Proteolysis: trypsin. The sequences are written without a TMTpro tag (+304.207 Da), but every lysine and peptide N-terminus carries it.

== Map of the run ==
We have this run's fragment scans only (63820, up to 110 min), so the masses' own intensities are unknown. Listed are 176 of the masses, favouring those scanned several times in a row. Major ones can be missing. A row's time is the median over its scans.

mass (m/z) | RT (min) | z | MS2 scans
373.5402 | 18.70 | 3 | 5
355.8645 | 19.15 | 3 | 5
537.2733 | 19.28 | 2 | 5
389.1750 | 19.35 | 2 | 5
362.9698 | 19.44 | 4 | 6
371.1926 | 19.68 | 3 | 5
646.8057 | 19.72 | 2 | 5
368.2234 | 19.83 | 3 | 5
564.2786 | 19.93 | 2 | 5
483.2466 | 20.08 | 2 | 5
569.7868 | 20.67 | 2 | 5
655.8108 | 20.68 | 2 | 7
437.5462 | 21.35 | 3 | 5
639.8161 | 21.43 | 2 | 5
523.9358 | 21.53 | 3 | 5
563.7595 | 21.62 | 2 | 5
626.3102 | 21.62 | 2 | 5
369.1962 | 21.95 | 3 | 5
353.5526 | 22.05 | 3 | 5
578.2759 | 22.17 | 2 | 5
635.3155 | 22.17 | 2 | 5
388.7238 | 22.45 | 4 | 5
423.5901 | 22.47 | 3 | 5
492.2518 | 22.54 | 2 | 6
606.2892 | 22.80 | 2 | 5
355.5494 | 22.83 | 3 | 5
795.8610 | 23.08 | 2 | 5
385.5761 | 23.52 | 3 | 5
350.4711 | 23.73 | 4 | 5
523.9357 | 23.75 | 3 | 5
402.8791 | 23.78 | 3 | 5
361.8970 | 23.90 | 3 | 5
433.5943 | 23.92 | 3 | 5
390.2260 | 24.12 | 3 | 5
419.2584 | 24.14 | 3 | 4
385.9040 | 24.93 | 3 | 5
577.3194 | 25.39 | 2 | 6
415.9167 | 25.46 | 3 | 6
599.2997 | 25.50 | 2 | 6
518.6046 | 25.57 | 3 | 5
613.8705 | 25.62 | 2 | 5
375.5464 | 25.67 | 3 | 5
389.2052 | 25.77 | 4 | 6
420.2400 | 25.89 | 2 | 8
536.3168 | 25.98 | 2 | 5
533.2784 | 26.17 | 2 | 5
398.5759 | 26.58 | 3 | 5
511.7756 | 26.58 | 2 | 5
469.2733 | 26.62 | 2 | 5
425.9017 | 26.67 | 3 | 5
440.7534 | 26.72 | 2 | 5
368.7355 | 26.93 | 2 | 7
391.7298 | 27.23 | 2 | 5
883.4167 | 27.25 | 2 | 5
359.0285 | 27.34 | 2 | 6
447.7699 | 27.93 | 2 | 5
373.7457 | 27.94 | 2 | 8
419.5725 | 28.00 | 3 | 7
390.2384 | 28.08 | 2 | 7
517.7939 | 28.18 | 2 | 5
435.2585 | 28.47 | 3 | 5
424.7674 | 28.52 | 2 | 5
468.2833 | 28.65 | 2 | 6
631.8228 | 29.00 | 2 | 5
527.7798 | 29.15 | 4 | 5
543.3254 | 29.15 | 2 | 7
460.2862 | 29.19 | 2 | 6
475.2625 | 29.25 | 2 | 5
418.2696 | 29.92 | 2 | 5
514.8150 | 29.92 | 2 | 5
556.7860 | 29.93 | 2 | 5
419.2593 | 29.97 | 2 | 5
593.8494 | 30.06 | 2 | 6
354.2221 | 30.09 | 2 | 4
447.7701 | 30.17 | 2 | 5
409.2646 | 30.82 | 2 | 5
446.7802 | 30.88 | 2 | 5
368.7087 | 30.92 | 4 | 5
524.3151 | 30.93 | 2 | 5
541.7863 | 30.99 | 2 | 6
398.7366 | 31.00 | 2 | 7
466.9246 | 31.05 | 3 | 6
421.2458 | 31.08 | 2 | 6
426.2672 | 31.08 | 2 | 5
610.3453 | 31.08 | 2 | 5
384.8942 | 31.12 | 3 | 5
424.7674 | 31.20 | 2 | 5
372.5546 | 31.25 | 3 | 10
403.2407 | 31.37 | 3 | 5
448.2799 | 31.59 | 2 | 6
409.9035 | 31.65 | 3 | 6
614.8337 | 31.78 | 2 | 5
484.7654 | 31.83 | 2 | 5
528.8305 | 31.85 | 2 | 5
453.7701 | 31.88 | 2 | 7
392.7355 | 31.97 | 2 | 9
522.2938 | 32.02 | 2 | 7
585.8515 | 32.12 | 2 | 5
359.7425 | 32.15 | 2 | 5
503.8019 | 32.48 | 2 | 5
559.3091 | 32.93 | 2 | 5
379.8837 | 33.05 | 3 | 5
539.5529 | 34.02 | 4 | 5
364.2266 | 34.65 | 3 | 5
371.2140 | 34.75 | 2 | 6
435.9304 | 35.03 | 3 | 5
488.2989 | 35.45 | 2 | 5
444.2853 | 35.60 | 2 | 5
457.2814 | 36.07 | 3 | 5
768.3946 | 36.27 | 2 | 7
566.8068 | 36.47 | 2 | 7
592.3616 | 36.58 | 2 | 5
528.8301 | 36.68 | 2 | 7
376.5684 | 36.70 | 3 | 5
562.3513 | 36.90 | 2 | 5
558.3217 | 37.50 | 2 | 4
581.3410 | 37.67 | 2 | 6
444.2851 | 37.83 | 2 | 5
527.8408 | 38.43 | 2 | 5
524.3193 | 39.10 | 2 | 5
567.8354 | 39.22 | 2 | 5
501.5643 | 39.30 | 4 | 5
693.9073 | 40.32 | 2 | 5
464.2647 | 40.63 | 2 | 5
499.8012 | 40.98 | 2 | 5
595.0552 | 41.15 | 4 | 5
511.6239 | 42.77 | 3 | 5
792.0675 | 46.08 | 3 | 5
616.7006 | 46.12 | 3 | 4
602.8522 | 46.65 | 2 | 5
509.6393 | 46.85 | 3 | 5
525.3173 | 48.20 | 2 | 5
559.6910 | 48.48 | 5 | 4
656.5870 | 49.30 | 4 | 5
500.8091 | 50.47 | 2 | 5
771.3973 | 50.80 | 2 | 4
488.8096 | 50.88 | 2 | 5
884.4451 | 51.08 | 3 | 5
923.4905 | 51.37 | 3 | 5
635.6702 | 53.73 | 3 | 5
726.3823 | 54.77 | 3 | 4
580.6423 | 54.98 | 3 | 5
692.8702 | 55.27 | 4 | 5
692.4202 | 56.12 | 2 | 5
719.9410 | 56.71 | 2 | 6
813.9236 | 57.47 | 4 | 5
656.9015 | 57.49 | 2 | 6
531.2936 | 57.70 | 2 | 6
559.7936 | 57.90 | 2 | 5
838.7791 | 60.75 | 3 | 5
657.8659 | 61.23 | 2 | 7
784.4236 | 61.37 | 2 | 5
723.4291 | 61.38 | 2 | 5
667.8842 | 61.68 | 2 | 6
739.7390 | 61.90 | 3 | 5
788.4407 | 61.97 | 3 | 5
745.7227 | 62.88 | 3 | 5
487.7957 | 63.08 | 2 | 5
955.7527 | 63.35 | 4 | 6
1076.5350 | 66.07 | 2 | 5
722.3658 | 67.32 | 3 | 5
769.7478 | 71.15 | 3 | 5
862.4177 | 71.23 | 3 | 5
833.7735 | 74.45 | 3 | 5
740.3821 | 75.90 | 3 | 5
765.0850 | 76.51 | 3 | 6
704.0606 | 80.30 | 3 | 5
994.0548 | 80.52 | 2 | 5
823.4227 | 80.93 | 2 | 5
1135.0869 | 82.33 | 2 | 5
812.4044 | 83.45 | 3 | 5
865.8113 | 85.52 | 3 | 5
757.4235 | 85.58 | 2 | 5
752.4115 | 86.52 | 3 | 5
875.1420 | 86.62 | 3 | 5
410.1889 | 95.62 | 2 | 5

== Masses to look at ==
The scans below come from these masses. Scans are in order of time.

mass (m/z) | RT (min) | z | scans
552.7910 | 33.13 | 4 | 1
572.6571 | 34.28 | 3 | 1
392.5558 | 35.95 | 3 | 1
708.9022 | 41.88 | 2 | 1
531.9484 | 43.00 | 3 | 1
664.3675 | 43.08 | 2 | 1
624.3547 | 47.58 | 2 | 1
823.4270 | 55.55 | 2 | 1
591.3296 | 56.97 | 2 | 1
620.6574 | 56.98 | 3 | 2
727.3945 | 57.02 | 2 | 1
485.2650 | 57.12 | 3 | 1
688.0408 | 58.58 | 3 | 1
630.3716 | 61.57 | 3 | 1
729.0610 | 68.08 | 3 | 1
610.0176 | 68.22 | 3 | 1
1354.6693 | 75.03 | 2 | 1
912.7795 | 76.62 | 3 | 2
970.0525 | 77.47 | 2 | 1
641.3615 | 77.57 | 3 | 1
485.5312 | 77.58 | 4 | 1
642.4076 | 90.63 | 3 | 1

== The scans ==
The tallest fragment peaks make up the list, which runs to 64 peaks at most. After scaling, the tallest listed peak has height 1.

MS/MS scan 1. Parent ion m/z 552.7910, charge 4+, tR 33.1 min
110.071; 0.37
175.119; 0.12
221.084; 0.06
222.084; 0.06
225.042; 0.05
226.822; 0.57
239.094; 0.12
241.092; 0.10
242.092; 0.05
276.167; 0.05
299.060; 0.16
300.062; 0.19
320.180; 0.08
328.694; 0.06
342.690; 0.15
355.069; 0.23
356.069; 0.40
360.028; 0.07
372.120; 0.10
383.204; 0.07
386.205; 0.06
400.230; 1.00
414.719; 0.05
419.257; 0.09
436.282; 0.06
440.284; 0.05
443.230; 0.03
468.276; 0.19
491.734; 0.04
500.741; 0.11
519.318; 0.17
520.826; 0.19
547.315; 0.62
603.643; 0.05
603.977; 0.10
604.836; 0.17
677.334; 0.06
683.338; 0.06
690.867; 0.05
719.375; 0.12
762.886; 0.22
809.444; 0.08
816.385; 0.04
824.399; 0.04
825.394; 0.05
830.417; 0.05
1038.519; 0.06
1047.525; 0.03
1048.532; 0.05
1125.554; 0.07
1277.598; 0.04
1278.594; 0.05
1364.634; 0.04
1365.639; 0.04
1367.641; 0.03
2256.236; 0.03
What each peak is:
- 110.071: immonium H
- 175.119: y1
- 342.690: b4²⁺
- 383.204: y3-NH3
- 386.205: b5²⁺
- 400.230: y3
- 414.719: b6²⁺
- 419.257: b2
- 443.230: b7²⁺
- 491.734: b8-H2O²⁺
- 500.741: b8²⁺
- 519.318: a3
- 547.315: b3
- 603.643: b12³⁺
- 603.977: b12³⁺ 13C
- 604.836: y7²⁺
- 690.867: y9²⁺
- 719.375: y10²⁺
- 762.886: y11²⁺
- 809.444: internal N[Deamidated]FKN
Sequence: GGQHSGGN[Deamidated]FKNDPQR - high, 99%

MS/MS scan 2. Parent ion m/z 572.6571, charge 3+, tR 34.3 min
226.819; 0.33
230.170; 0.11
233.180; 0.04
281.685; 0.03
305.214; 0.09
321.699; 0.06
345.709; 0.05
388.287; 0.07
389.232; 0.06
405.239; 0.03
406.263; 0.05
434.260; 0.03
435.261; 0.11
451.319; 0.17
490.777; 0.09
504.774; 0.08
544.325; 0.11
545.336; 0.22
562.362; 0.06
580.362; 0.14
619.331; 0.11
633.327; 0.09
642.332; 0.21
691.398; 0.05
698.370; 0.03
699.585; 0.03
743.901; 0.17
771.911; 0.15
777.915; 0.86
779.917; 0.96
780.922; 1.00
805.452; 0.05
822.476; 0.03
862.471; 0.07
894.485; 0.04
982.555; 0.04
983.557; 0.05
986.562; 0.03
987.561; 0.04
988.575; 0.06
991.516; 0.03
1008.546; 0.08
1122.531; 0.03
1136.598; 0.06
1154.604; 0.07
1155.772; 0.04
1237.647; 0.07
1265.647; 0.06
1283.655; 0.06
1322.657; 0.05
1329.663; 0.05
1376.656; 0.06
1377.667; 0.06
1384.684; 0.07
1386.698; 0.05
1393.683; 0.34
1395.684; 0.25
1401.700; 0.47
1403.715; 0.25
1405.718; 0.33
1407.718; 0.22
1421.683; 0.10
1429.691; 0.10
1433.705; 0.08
What each peak is:
- 281.685: b2²⁺
- 305.214: whole tag
- 321.699: b3-NH3²⁺
- 345.709: y3-H2O²⁺
- 406.263: b1
- 451.319: y1
- 504.774: b6²⁺
- 545.336: b2-NH3
- 562.362: b2
- 580.362: y2
- 633.327: b8²⁺
- 691.398: y3-NH3
- 805.452: b4-NH3
- 822.476: b4
- 862.471: b5-NH3
- 894.485: y5
- 991.516: b6-NH3
- 1008.546: b6
- 1136.598: b7
- 1154.604: y7
- 1237.647: a8
- 1265.647: b8
Sequence: TRPYGEQEK - high, 99%

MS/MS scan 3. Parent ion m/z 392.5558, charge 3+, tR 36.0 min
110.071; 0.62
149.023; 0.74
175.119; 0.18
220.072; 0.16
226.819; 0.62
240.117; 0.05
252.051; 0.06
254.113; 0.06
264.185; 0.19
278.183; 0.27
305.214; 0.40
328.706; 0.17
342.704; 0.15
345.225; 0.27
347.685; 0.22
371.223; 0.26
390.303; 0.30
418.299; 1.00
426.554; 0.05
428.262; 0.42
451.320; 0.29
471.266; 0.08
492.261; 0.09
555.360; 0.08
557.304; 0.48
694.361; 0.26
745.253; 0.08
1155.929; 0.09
What each peak is:
- 110.071: immonium H
- 175.119: y1
- 278.183: b2²⁺
- 305.214: whole tag
- 342.704: b3²⁺
- 345.225: y3
- 371.223: p-CH4SO³⁺
- 390.303: a1
- 418.299: b1
- 428.262: y4-CH4SO
- 492.261: y4
- 555.360: b2
- 557.304: y5-CH4SO
- 694.361: y6-CH4SO
Sequence: LHEM[Oxidation]GLR - high, 98%

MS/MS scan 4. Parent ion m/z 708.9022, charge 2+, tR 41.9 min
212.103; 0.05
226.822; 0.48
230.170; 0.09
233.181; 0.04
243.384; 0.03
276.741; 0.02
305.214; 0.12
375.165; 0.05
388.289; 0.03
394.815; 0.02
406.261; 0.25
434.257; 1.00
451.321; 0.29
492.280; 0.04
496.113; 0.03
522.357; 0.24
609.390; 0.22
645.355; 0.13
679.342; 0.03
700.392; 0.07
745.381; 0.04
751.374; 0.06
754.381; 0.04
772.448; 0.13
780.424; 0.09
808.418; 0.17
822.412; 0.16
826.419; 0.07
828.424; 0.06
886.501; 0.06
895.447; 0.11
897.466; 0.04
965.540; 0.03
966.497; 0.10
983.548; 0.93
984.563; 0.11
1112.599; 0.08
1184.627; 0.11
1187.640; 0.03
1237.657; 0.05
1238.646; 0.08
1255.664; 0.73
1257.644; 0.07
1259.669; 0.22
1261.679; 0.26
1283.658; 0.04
What each peak is:
- 212.103: internal PN
- 305.214: whole tag
- 375.165: internal PNY
- 406.261: a1
- 434.257: b1
- 451.321: y1
- 492.280: y6²⁺
- 522.357: y2
- 609.390: y3
- 645.355: b3
- 700.392: p-NH3²⁺
- 772.448: y4
- 780.424: a4
- 808.418: b4
- 886.501: y5
- 895.447: b5
- 965.540: y6-H2O
- 966.497: b6
- 983.548: y6
Sequence: EPNYSAK - high, 99%

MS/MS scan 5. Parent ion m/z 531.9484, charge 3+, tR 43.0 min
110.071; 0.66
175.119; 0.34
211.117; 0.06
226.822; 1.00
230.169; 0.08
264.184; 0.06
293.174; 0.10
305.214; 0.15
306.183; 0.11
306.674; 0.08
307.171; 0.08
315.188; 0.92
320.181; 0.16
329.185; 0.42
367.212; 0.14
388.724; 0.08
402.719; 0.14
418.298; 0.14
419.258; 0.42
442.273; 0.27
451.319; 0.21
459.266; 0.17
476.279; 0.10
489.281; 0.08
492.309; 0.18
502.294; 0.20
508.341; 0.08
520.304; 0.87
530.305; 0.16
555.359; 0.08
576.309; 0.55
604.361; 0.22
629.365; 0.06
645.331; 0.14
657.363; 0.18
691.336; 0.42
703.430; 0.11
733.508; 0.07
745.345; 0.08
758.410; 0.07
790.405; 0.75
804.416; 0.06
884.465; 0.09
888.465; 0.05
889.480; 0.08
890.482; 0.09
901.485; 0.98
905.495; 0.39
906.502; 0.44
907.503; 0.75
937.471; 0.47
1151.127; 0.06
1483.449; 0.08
What each peak is:
- 110.071: immonium H
- 175.119: y1
- 305.214: whole tag
- 320.181: b3-H2O²⁺
- 329.185: b3²⁺
- 402.719: b4²⁺
- 419.258: b1
- 489.281: y4
- 492.309: a2
- 502.294: b2-H2O
- 520.304: b2
- 576.309: y5
- 629.365: a3
- 657.363: b3
- 691.336: y6
- 790.405: y7
- 937.471: y8
Sequence: NTHFVDSNLSR - high, 99%

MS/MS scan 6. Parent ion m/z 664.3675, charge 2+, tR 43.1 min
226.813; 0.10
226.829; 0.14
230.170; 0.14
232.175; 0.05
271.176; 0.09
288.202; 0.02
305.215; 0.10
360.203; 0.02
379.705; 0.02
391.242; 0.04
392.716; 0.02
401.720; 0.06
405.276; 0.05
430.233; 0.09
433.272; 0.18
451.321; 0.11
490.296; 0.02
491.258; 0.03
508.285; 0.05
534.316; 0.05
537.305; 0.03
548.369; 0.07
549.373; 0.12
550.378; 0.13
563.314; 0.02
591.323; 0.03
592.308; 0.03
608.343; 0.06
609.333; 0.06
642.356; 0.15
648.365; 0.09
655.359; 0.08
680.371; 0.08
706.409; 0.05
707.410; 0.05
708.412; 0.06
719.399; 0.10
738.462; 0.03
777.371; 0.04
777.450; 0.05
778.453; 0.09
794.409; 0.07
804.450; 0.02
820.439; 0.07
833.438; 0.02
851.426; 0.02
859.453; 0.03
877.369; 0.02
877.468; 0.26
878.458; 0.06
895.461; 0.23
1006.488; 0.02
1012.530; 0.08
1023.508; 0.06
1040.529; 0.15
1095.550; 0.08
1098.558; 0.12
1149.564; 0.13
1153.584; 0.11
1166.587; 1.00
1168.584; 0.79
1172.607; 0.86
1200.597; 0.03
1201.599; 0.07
What each peak is:
- 271.176: y2-NH3
- 288.202: y2
- 305.215: whole tag
- 405.276: a1
- 433.272: b1
- 491.258: y4-NH3
- 508.285: y4
- 534.316: b2
- 591.323: y5-H2O
- 592.308: y5-NH3
- 609.333: y5
- 648.365: b3
- 655.359: p-H2O²⁺
- 680.371: y6
- 719.399: b4
- 794.409: y7
- 820.439: b5
- 859.453: b6-H2O
- 877.468: b6
- 895.461: y8
- 1012.530: a7
- 1023.508: b7-NH3
- 1040.529: b7
Sequence: QTNATGYLR - high, 99%

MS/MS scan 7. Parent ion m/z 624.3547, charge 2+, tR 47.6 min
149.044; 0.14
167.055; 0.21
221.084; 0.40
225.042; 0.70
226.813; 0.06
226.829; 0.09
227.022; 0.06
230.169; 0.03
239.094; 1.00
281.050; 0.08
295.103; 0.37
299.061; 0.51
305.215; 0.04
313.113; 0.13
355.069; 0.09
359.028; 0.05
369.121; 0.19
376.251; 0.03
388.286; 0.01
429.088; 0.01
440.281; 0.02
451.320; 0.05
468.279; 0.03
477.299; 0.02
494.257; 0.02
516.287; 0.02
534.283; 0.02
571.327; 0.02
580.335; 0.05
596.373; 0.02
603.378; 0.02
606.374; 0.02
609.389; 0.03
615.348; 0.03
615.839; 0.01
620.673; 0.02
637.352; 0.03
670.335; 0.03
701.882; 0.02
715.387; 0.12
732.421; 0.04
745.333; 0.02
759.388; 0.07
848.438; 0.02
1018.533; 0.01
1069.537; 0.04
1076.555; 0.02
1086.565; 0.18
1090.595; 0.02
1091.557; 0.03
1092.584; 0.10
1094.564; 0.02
What each peak is:
- 305.215: whole tag
- 376.251: b1
- 516.287: y4
- 603.378: b3
- 615.348: p-H2O²⁺
- 615.839: p-NH3²⁺
- 715.387: b4-NH3
- 732.421: b4
Sequence: ALNELNNR - low, 50% / none of these - low, 50%

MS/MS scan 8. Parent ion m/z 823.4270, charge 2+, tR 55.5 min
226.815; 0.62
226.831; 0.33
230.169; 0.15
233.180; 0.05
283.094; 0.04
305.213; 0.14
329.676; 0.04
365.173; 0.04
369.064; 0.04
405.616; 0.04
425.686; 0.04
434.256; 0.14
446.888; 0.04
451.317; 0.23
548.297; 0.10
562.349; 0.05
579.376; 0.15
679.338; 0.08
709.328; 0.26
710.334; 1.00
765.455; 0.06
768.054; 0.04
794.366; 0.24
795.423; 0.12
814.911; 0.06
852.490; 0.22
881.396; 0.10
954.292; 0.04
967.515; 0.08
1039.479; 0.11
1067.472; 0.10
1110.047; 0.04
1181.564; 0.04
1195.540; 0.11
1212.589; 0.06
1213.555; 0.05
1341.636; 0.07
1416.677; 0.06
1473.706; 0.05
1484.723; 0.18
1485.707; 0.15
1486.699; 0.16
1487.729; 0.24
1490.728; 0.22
What each peak is:
- 305.213: whole tag
- 434.256: b1
- 451.317: y1
- 548.297: b2
- 562.349: y2-NH3
- 579.376: y2
- 679.338: b3
- 765.455: y3
- 794.366: b4
- 814.911: p-NH3²⁺
- 852.490: y4
- 881.396: b5
- 967.515: y5
- 1039.479: a6
- 1067.472: b6
- 1195.540: b7
- 1212.589: y7
Sequence: ENMDSWQK - high, 99%

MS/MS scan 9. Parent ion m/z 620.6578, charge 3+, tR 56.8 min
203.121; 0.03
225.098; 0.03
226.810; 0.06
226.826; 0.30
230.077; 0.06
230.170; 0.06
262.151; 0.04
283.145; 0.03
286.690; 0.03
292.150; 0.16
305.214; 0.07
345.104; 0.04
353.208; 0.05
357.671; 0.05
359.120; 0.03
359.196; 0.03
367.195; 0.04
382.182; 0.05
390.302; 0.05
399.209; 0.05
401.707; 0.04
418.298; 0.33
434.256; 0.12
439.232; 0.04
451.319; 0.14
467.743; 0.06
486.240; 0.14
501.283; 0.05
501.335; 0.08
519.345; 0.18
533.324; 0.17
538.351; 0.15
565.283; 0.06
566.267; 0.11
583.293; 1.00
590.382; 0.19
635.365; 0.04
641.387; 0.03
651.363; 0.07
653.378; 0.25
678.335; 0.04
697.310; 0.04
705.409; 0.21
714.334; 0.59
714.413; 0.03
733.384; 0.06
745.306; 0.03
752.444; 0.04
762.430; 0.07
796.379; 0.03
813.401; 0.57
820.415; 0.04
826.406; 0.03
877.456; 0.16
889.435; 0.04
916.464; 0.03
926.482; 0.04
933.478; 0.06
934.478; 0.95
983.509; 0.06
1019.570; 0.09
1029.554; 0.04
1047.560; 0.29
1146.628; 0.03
What each peak is:
- 225.098: internal SH
- 230.077: internal GDG
- 262.151: y2
- 283.145: y5-H2O²⁺
- 292.150: y5²⁺
- 305.214: whole tag
- 345.104: internal DGDG
- 357.671: y6²⁺
- 359.120: internal ADGD
- 382.182: y3-NH3
- 390.302: a1
- 399.209: y3
- 418.298: b1
- 486.240: y4
- 501.335: b2-H2O
- 519.345: b2
- 565.283: y5-H2O
- 566.267: y5-NH3
- 583.293: y5
- 590.382: b3
- 697.310: y6-NH3
- 705.409: b4
- 714.334: y6
- 762.430: b5
- 796.379: y7-NH3
- 813.401: y7
- 877.456: b6
- 916.464: b7-H2O
- 926.482: y8
- 934.478: b7
- 983.509: y9
- 1019.570: a8
- 1029.554: b8-H2O
- 1047.560: b8
- 1146.628: b9
Sequence: ITADGDGLVMPSHSR - high, 99%

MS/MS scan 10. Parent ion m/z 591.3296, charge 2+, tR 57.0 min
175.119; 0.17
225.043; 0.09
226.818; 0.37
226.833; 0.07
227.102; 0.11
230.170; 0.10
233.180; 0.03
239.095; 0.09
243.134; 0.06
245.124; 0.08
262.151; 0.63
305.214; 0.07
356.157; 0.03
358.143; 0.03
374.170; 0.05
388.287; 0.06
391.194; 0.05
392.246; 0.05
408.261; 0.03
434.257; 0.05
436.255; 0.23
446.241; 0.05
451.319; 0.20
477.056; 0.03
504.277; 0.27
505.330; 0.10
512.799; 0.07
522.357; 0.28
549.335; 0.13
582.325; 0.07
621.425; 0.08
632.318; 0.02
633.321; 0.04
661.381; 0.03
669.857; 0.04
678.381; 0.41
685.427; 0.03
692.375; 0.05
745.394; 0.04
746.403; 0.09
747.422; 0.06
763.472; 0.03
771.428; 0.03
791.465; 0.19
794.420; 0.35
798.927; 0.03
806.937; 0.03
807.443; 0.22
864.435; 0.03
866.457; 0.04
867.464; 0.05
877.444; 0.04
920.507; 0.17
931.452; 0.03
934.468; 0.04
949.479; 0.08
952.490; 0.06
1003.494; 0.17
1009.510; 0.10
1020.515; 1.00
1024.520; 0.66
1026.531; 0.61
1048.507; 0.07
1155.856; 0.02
What each peak is:
- 175.119: y1
- 245.124: y2-NH3
- 262.151: y2
- 305.214: whole tag
- 374.170: y3-NH3
- 391.194: y3
- 408.261: a1
- 436.255: b1
- 504.277: y4
- 549.335: b2
- 582.325: p-H2O²⁺
- 633.321: y5
- 678.381: b3
- 746.403: y6
- 763.472: a4
- 791.465: b4
- 920.507: b5
Sequence: MIEIESR - high, 99%

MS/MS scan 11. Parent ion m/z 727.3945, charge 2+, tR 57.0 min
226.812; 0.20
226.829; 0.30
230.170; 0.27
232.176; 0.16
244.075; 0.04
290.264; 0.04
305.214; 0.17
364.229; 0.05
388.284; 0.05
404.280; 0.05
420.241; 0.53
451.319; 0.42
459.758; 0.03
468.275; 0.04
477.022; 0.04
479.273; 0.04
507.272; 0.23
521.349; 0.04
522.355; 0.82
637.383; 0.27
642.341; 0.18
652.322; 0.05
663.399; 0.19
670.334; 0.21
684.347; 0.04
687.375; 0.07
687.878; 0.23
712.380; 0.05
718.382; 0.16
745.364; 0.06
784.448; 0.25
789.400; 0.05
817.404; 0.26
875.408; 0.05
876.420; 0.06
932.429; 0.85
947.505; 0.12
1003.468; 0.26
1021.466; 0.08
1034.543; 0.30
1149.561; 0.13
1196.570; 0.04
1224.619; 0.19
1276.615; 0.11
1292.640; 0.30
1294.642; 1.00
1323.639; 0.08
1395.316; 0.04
What each peak is:
- 305.214: whole tag
- 420.241: b1
- 451.319: y1
- 479.273: a2
- 507.272: b2
- 522.355: y2
- 637.383: y3
- 642.341: a3
- 652.322: b3-H2O
- 670.334: b3
- 718.382: p-H2O²⁺
- 784.448: y4
- 817.404: b4
- 932.429: b5
- 947.505: y5
- 1003.468: b6
- 1034.543: y6
Sequence: DSYFDAK - high, 99%

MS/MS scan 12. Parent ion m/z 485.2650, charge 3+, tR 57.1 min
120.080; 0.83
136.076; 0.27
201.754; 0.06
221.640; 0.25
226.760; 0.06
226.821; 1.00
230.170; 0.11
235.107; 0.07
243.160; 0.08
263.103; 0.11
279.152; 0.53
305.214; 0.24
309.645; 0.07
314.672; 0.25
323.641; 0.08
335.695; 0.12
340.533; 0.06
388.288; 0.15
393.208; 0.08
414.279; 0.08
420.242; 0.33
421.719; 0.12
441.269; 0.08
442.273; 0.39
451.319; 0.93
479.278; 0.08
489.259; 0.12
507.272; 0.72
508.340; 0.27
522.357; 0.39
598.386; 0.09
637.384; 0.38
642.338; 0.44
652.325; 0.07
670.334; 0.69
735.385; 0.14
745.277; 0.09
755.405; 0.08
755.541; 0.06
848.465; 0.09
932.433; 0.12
The same neutral mass as scan 11, in a different charge state and at about the same time. Recurring here: scan 11's b1, b2, b3, b5, y1, y2 and y3.
What each peak is:
- 120.080: immonium F
- 136.076: immonium Y
- 235.107: internal FD-CO
- 263.103: internal FD
- 305.214: whole tag
- 420.242: b1
- 451.319: y1
- 479.278: a2
- 489.259: b2-H2O
- 507.272: b2
- 522.357: y2
- 637.384: y3
- 642.338: a3
- 652.325: b3-H2O
- 670.334: b3
- 932.433: b5
Sequence: DSYFDAK - high, 99%

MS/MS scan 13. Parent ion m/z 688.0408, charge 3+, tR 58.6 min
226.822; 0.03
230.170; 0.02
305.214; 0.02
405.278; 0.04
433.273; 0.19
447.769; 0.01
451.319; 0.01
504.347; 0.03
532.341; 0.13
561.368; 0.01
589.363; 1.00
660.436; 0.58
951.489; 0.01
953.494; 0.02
What each peak is:
- 305.214: whole tag
- 447.769: y5²⁺
- 451.319: y1
Sequence: SQFASDLDDATRK - low, 60% / none of these - low, 40%

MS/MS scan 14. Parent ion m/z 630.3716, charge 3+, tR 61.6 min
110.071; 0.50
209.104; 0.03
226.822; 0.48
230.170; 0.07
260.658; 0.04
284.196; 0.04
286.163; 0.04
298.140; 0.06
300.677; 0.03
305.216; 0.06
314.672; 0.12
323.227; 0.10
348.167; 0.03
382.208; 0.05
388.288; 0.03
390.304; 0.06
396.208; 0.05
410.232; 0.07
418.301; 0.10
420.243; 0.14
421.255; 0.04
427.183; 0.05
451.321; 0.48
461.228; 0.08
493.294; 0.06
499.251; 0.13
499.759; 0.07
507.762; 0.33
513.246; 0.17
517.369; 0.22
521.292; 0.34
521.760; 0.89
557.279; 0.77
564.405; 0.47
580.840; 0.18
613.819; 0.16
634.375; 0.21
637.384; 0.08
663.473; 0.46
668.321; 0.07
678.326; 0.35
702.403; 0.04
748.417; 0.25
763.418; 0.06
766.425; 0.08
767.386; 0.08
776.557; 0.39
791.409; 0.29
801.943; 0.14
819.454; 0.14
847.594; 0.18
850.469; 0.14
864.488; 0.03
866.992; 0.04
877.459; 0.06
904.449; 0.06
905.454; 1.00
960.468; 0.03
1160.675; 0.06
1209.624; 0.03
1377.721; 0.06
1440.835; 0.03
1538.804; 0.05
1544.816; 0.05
What each peak is:
- 110.071: immonium H
- 209.104: internal HA
- 284.196: internal AIV
- 305.216: whole tag
- 420.243: b1
- 421.255: internal HAIV
- 451.321: y1
- 513.246: b6-NH3²⁺
- 521.292: a2
- 521.760: b6²⁺
- 557.279: b7²⁺
- 564.405: y2
- 613.819: b8²⁺
- 663.473: y3
- 678.326: b3
- 763.418: a4
- 776.557: y4
- 791.409: b4
- 847.594: y5
- 877.459: a5
- 905.454: b5
Sequence: DEEINHAIVLK - high, 99%

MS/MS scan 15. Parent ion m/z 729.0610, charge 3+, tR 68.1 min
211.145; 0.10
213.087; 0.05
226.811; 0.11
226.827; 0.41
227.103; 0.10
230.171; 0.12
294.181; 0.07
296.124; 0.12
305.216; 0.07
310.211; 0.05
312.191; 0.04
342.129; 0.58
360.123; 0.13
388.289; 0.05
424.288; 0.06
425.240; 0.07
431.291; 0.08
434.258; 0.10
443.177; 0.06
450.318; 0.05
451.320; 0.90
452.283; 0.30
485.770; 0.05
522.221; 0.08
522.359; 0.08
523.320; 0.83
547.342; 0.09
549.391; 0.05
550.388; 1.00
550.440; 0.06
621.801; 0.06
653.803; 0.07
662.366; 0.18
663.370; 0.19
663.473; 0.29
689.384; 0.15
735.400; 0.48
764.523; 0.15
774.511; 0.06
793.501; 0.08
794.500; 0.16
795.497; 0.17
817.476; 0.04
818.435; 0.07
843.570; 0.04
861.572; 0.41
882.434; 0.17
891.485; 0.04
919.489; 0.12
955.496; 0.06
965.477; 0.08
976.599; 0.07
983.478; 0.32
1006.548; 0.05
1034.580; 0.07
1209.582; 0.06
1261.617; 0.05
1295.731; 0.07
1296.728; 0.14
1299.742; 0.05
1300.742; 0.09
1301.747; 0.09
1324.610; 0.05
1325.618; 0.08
What each peak is:
- 213.087: internal PD
- 227.103: internal PE
- 294.181: internal PTI-H2O
- 305.216: whole tag
- 312.191: internal PTI
- 342.129: internal PED
- 360.123: internal PDM[Oxidation]
- 424.288: a1
- 431.291: y5²⁺
- 443.177: internal TPED
- 451.320: y1
- 452.283: b1
- 523.320: b2
- 550.388: y2
- 663.473: y3
- 735.400: b4
- 764.523: y4
- 818.435: b5-CH4SO
- 843.570: y5-H2O
- 861.572: y5
- 882.434: b5
- 919.489: b6-CH4SO
- 965.477: b6-H2O
- 976.599: y6
- 983.478: b6
- 1209.582: b8
- 1324.610: b9
- 1325.618: b9 13C
Sequence: FAPDM[Oxidation]TPEDPTIVK - high, 99%

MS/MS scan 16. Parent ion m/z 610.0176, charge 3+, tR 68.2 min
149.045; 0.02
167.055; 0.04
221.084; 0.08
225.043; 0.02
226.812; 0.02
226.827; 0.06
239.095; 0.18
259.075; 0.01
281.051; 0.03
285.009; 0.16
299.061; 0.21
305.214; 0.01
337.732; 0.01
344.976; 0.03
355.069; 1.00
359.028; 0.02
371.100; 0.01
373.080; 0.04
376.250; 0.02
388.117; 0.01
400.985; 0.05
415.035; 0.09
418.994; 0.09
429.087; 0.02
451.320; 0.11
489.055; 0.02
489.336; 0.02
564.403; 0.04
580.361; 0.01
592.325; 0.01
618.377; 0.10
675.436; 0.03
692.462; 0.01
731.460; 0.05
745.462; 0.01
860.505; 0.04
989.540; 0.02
What each peak is:
- 305.214: whole tag
- 376.250: b1
- 451.320: y1
- 489.336: b2
- 564.403: y2
- 618.377: b3
- 675.436: y3-NH3
- 692.462: y3
- 731.460: b4
- 860.505: b5
- 989.540: b6
Sequence: ALEIEEM[Oxidation]QLK - high, 99%

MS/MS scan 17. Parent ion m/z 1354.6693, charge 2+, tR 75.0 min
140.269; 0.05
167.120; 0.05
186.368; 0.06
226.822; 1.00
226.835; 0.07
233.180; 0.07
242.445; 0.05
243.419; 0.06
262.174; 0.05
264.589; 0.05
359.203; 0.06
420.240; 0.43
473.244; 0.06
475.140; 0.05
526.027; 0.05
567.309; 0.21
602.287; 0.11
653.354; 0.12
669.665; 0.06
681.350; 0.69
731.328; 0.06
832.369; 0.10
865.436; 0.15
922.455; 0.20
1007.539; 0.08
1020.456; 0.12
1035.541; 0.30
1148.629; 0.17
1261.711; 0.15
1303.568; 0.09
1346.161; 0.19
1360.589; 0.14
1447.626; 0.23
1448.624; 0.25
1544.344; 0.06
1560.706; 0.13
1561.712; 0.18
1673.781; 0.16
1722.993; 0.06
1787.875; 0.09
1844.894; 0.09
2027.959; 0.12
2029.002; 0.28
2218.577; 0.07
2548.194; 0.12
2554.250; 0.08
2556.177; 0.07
What each peak is:
- 359.203: y3
- 420.240: b1
- 473.244: y4
- 567.309: b2
- 602.287: y5
- 653.354: a3
- 681.350: b3
- 731.328: y6
- 832.369: y7
- 865.436: b5
- 922.455: b6
- 1007.539: a7
- 1020.456: y9
- 1035.541: b7
- 1148.629: b8
- 1261.711: b9
- 1303.568: y12
- 1346.161: p-NH3²⁺
- 1360.589: y13
- 1447.626: y14
- 1448.624: y14 13C
- 1560.706: y15
- 1561.712: y15 13C
- 1673.781: y16
- 2027.959: y20
Sequence: DFNPSGIILSGGPESTTEENSPR - high, 99%

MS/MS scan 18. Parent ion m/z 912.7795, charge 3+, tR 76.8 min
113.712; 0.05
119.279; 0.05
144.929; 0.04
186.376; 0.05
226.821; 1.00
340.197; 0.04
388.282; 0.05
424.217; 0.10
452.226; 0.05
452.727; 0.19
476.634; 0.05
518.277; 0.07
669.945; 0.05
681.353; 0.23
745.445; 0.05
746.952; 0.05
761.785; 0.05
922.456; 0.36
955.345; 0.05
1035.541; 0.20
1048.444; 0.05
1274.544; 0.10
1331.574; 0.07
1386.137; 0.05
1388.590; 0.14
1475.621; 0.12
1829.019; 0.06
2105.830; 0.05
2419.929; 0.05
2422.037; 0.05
What each peak is:
- 681.353: b3
- 922.456: b6
- 1035.541: b7
- 1048.444: y9
- 1274.544: y11
- 1331.574: y12
- 1388.590: y13
- 1475.621: y14
Sequence: DFNPSGIILSGGPESTTEENS[Formyl]PR - very low, 10% / DFNPSGIILSGGPES[Formyl]TTEENSPR - very low, 10% / DFNPSGIILSGGPEST[Formyl]TEENSPR - very low, 5% / DFNPSGIILSGGPESTT[Formyl]EENSPR - very low, 5% / none of these - medium, 70%
The peaks do not settle the modification site.

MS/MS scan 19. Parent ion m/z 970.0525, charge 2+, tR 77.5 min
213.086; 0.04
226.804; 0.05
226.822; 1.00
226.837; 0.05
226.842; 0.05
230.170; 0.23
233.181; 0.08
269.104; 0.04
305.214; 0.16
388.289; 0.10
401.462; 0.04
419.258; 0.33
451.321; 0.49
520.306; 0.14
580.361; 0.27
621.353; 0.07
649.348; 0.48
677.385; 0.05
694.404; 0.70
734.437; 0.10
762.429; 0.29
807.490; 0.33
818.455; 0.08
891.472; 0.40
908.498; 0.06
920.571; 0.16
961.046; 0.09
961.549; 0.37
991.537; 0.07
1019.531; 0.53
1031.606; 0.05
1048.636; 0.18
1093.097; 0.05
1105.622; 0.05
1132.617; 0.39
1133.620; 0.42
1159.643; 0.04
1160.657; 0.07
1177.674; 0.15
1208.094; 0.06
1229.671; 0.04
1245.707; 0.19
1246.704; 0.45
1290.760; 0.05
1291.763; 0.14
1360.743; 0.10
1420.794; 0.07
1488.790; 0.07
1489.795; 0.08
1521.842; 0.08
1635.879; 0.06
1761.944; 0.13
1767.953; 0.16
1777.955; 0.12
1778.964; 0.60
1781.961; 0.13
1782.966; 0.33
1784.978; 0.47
What each peak is:
- 305.214: whole tag
- 419.258: b1
- 451.321: y1
- 520.306: b2
- 580.361: y2
- 621.353: a3
- 649.348: b3
- 677.385: y3-NH3
- 694.404: y3
- 734.437: a4
- 762.429: b4
- 807.490: y4
- 891.472: b5
- 920.571: y5
- 961.046: p-H2O²⁺
- 961.549: p-NH3²⁺
- 991.537: a6
- 1019.531: b6
- 1031.606: y6-NH3
- 1048.636: y6
- 1132.617: b7
- 1133.620: b7 13C
- 1160.657: y7-NH3
- 1177.674: y7
- 1245.707: b8
- 1290.760: y8
- 1488.790: b10
- 1489.795: b10 13C
Sequence: NTELEQLINEK - high, 99%

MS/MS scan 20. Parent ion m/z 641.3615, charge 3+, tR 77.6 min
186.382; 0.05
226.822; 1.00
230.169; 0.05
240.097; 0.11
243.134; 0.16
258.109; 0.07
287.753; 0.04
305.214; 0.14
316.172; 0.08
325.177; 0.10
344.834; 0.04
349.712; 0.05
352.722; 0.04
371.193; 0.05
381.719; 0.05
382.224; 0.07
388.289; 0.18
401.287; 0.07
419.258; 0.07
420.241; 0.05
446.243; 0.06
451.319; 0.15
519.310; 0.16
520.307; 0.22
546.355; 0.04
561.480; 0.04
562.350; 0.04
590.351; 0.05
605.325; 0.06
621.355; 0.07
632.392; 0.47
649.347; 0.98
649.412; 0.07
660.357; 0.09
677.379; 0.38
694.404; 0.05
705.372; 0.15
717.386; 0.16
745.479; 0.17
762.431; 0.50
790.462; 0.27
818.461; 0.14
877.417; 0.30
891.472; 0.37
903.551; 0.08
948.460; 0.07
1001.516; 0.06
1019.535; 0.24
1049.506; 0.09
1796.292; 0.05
Against scan 19, this peptide measures about 17.03 Da lighter. The peaks in common include scan 19's b1, b2, b3, b4, b5, b6 and y1. Moved by the same mass: scan 19's y3 to 677.379, y4 to 790.462, y5 to 903.551.
What each peak is:
- 240.097: internal EQ-H2O
- 243.134: internal EL
- 258.109: internal EQ
- 305.214: whole tag
- 371.193: internal LEQ
- 419.258: b1
- 451.319: y1
- 520.307: b2
- 562.350: y2-H2O
- 621.355: a3
- 649.347: b3
- 660.357: y3-NH3
- 677.379: y3
- 762.431: b4
- 790.462: y4
- 891.472: b5
- 903.551: y5
- 1001.516: b6-H2O
- 1019.535: b6
Sequence: NTELEQLIN[Ammonia-loss]EK - medium, 75% / none of these - very low, 25%

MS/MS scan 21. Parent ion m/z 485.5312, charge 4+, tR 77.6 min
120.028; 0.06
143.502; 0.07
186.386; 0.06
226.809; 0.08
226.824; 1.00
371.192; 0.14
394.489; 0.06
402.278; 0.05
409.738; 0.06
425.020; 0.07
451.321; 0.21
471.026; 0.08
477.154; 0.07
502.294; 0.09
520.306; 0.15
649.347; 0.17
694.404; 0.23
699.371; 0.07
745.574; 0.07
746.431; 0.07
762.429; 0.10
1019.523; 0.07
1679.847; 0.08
The same neutral mass as scan 19, in a different charge state and at about the same time. Recurring here: scan 19's b2, b3, b4, b6, y1 and y3.
What each peak is:
- 371.192: internal LEQ
- 451.321: y1
- 502.294: b2-H2O
- 520.306: b2
- 649.347: b3
- 694.404: y3
- 762.429: b4
- 1019.523: b6
Sequence: NTELEQLINEK - high, 99%

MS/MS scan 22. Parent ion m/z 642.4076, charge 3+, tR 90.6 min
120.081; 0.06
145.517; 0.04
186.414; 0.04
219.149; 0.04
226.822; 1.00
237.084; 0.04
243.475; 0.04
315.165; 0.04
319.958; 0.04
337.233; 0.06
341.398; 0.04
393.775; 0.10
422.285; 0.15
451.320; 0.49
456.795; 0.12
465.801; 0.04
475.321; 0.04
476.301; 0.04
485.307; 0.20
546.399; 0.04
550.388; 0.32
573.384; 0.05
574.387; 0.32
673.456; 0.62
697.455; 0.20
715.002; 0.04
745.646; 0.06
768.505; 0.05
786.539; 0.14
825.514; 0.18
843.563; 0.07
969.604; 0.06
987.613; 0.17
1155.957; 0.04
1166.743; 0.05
What each peak is:
- 120.081: immonium F
- 315.165: internal LGSG
- 451.320: y1
- 475.321: b2
- 550.388: y2
- 574.387: b3
- 673.456: b4
- 697.455: y3
- 786.539: b5
- 825.514: y5
- 843.563: b6
- 969.604: b8-H2O
- 987.613: b8
Sequence: IGVVLGSGLGAFVK - high, 99%

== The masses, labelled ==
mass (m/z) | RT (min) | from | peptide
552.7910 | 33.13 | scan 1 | GGQHSGGN[Deamidated]FKNDPQR
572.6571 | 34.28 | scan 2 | TRPYGEQEK
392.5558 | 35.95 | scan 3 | LHEM[Oxidation]GLR
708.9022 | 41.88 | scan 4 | EPNYSAK
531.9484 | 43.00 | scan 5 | NTHFVDSNLSR
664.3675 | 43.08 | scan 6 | QTNATGYLR
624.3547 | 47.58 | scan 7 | ALNELNNR (uncertain)
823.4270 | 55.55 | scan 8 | ENMDSWQK
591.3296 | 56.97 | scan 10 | MIEIESR
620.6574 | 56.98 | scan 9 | ITADGDGLVMPSHSR
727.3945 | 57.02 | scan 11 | DSYFDAK
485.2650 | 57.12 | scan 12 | DSYFDAK
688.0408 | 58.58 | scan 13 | SQFASDLDDATRK (uncertain)
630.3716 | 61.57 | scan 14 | DEEINHAIVLK
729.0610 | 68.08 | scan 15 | FAPDM[Oxidation]TPEDPTIVK
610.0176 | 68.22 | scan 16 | ALEIEEM[Oxidation]QLK
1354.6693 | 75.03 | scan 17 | DFNPSGIILSGGPESTTEENSPR
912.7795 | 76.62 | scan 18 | DFNPSGIILSGGPESTTEENS[Formyl]PR (only a guess)
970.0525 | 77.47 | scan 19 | NTELEQLINEK
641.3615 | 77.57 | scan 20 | NTELEQLIN[Ammonia-loss]EK (uncertain)
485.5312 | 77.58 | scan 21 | NTELEQLINEK
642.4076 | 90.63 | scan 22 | IGVVLGSGLGAFVK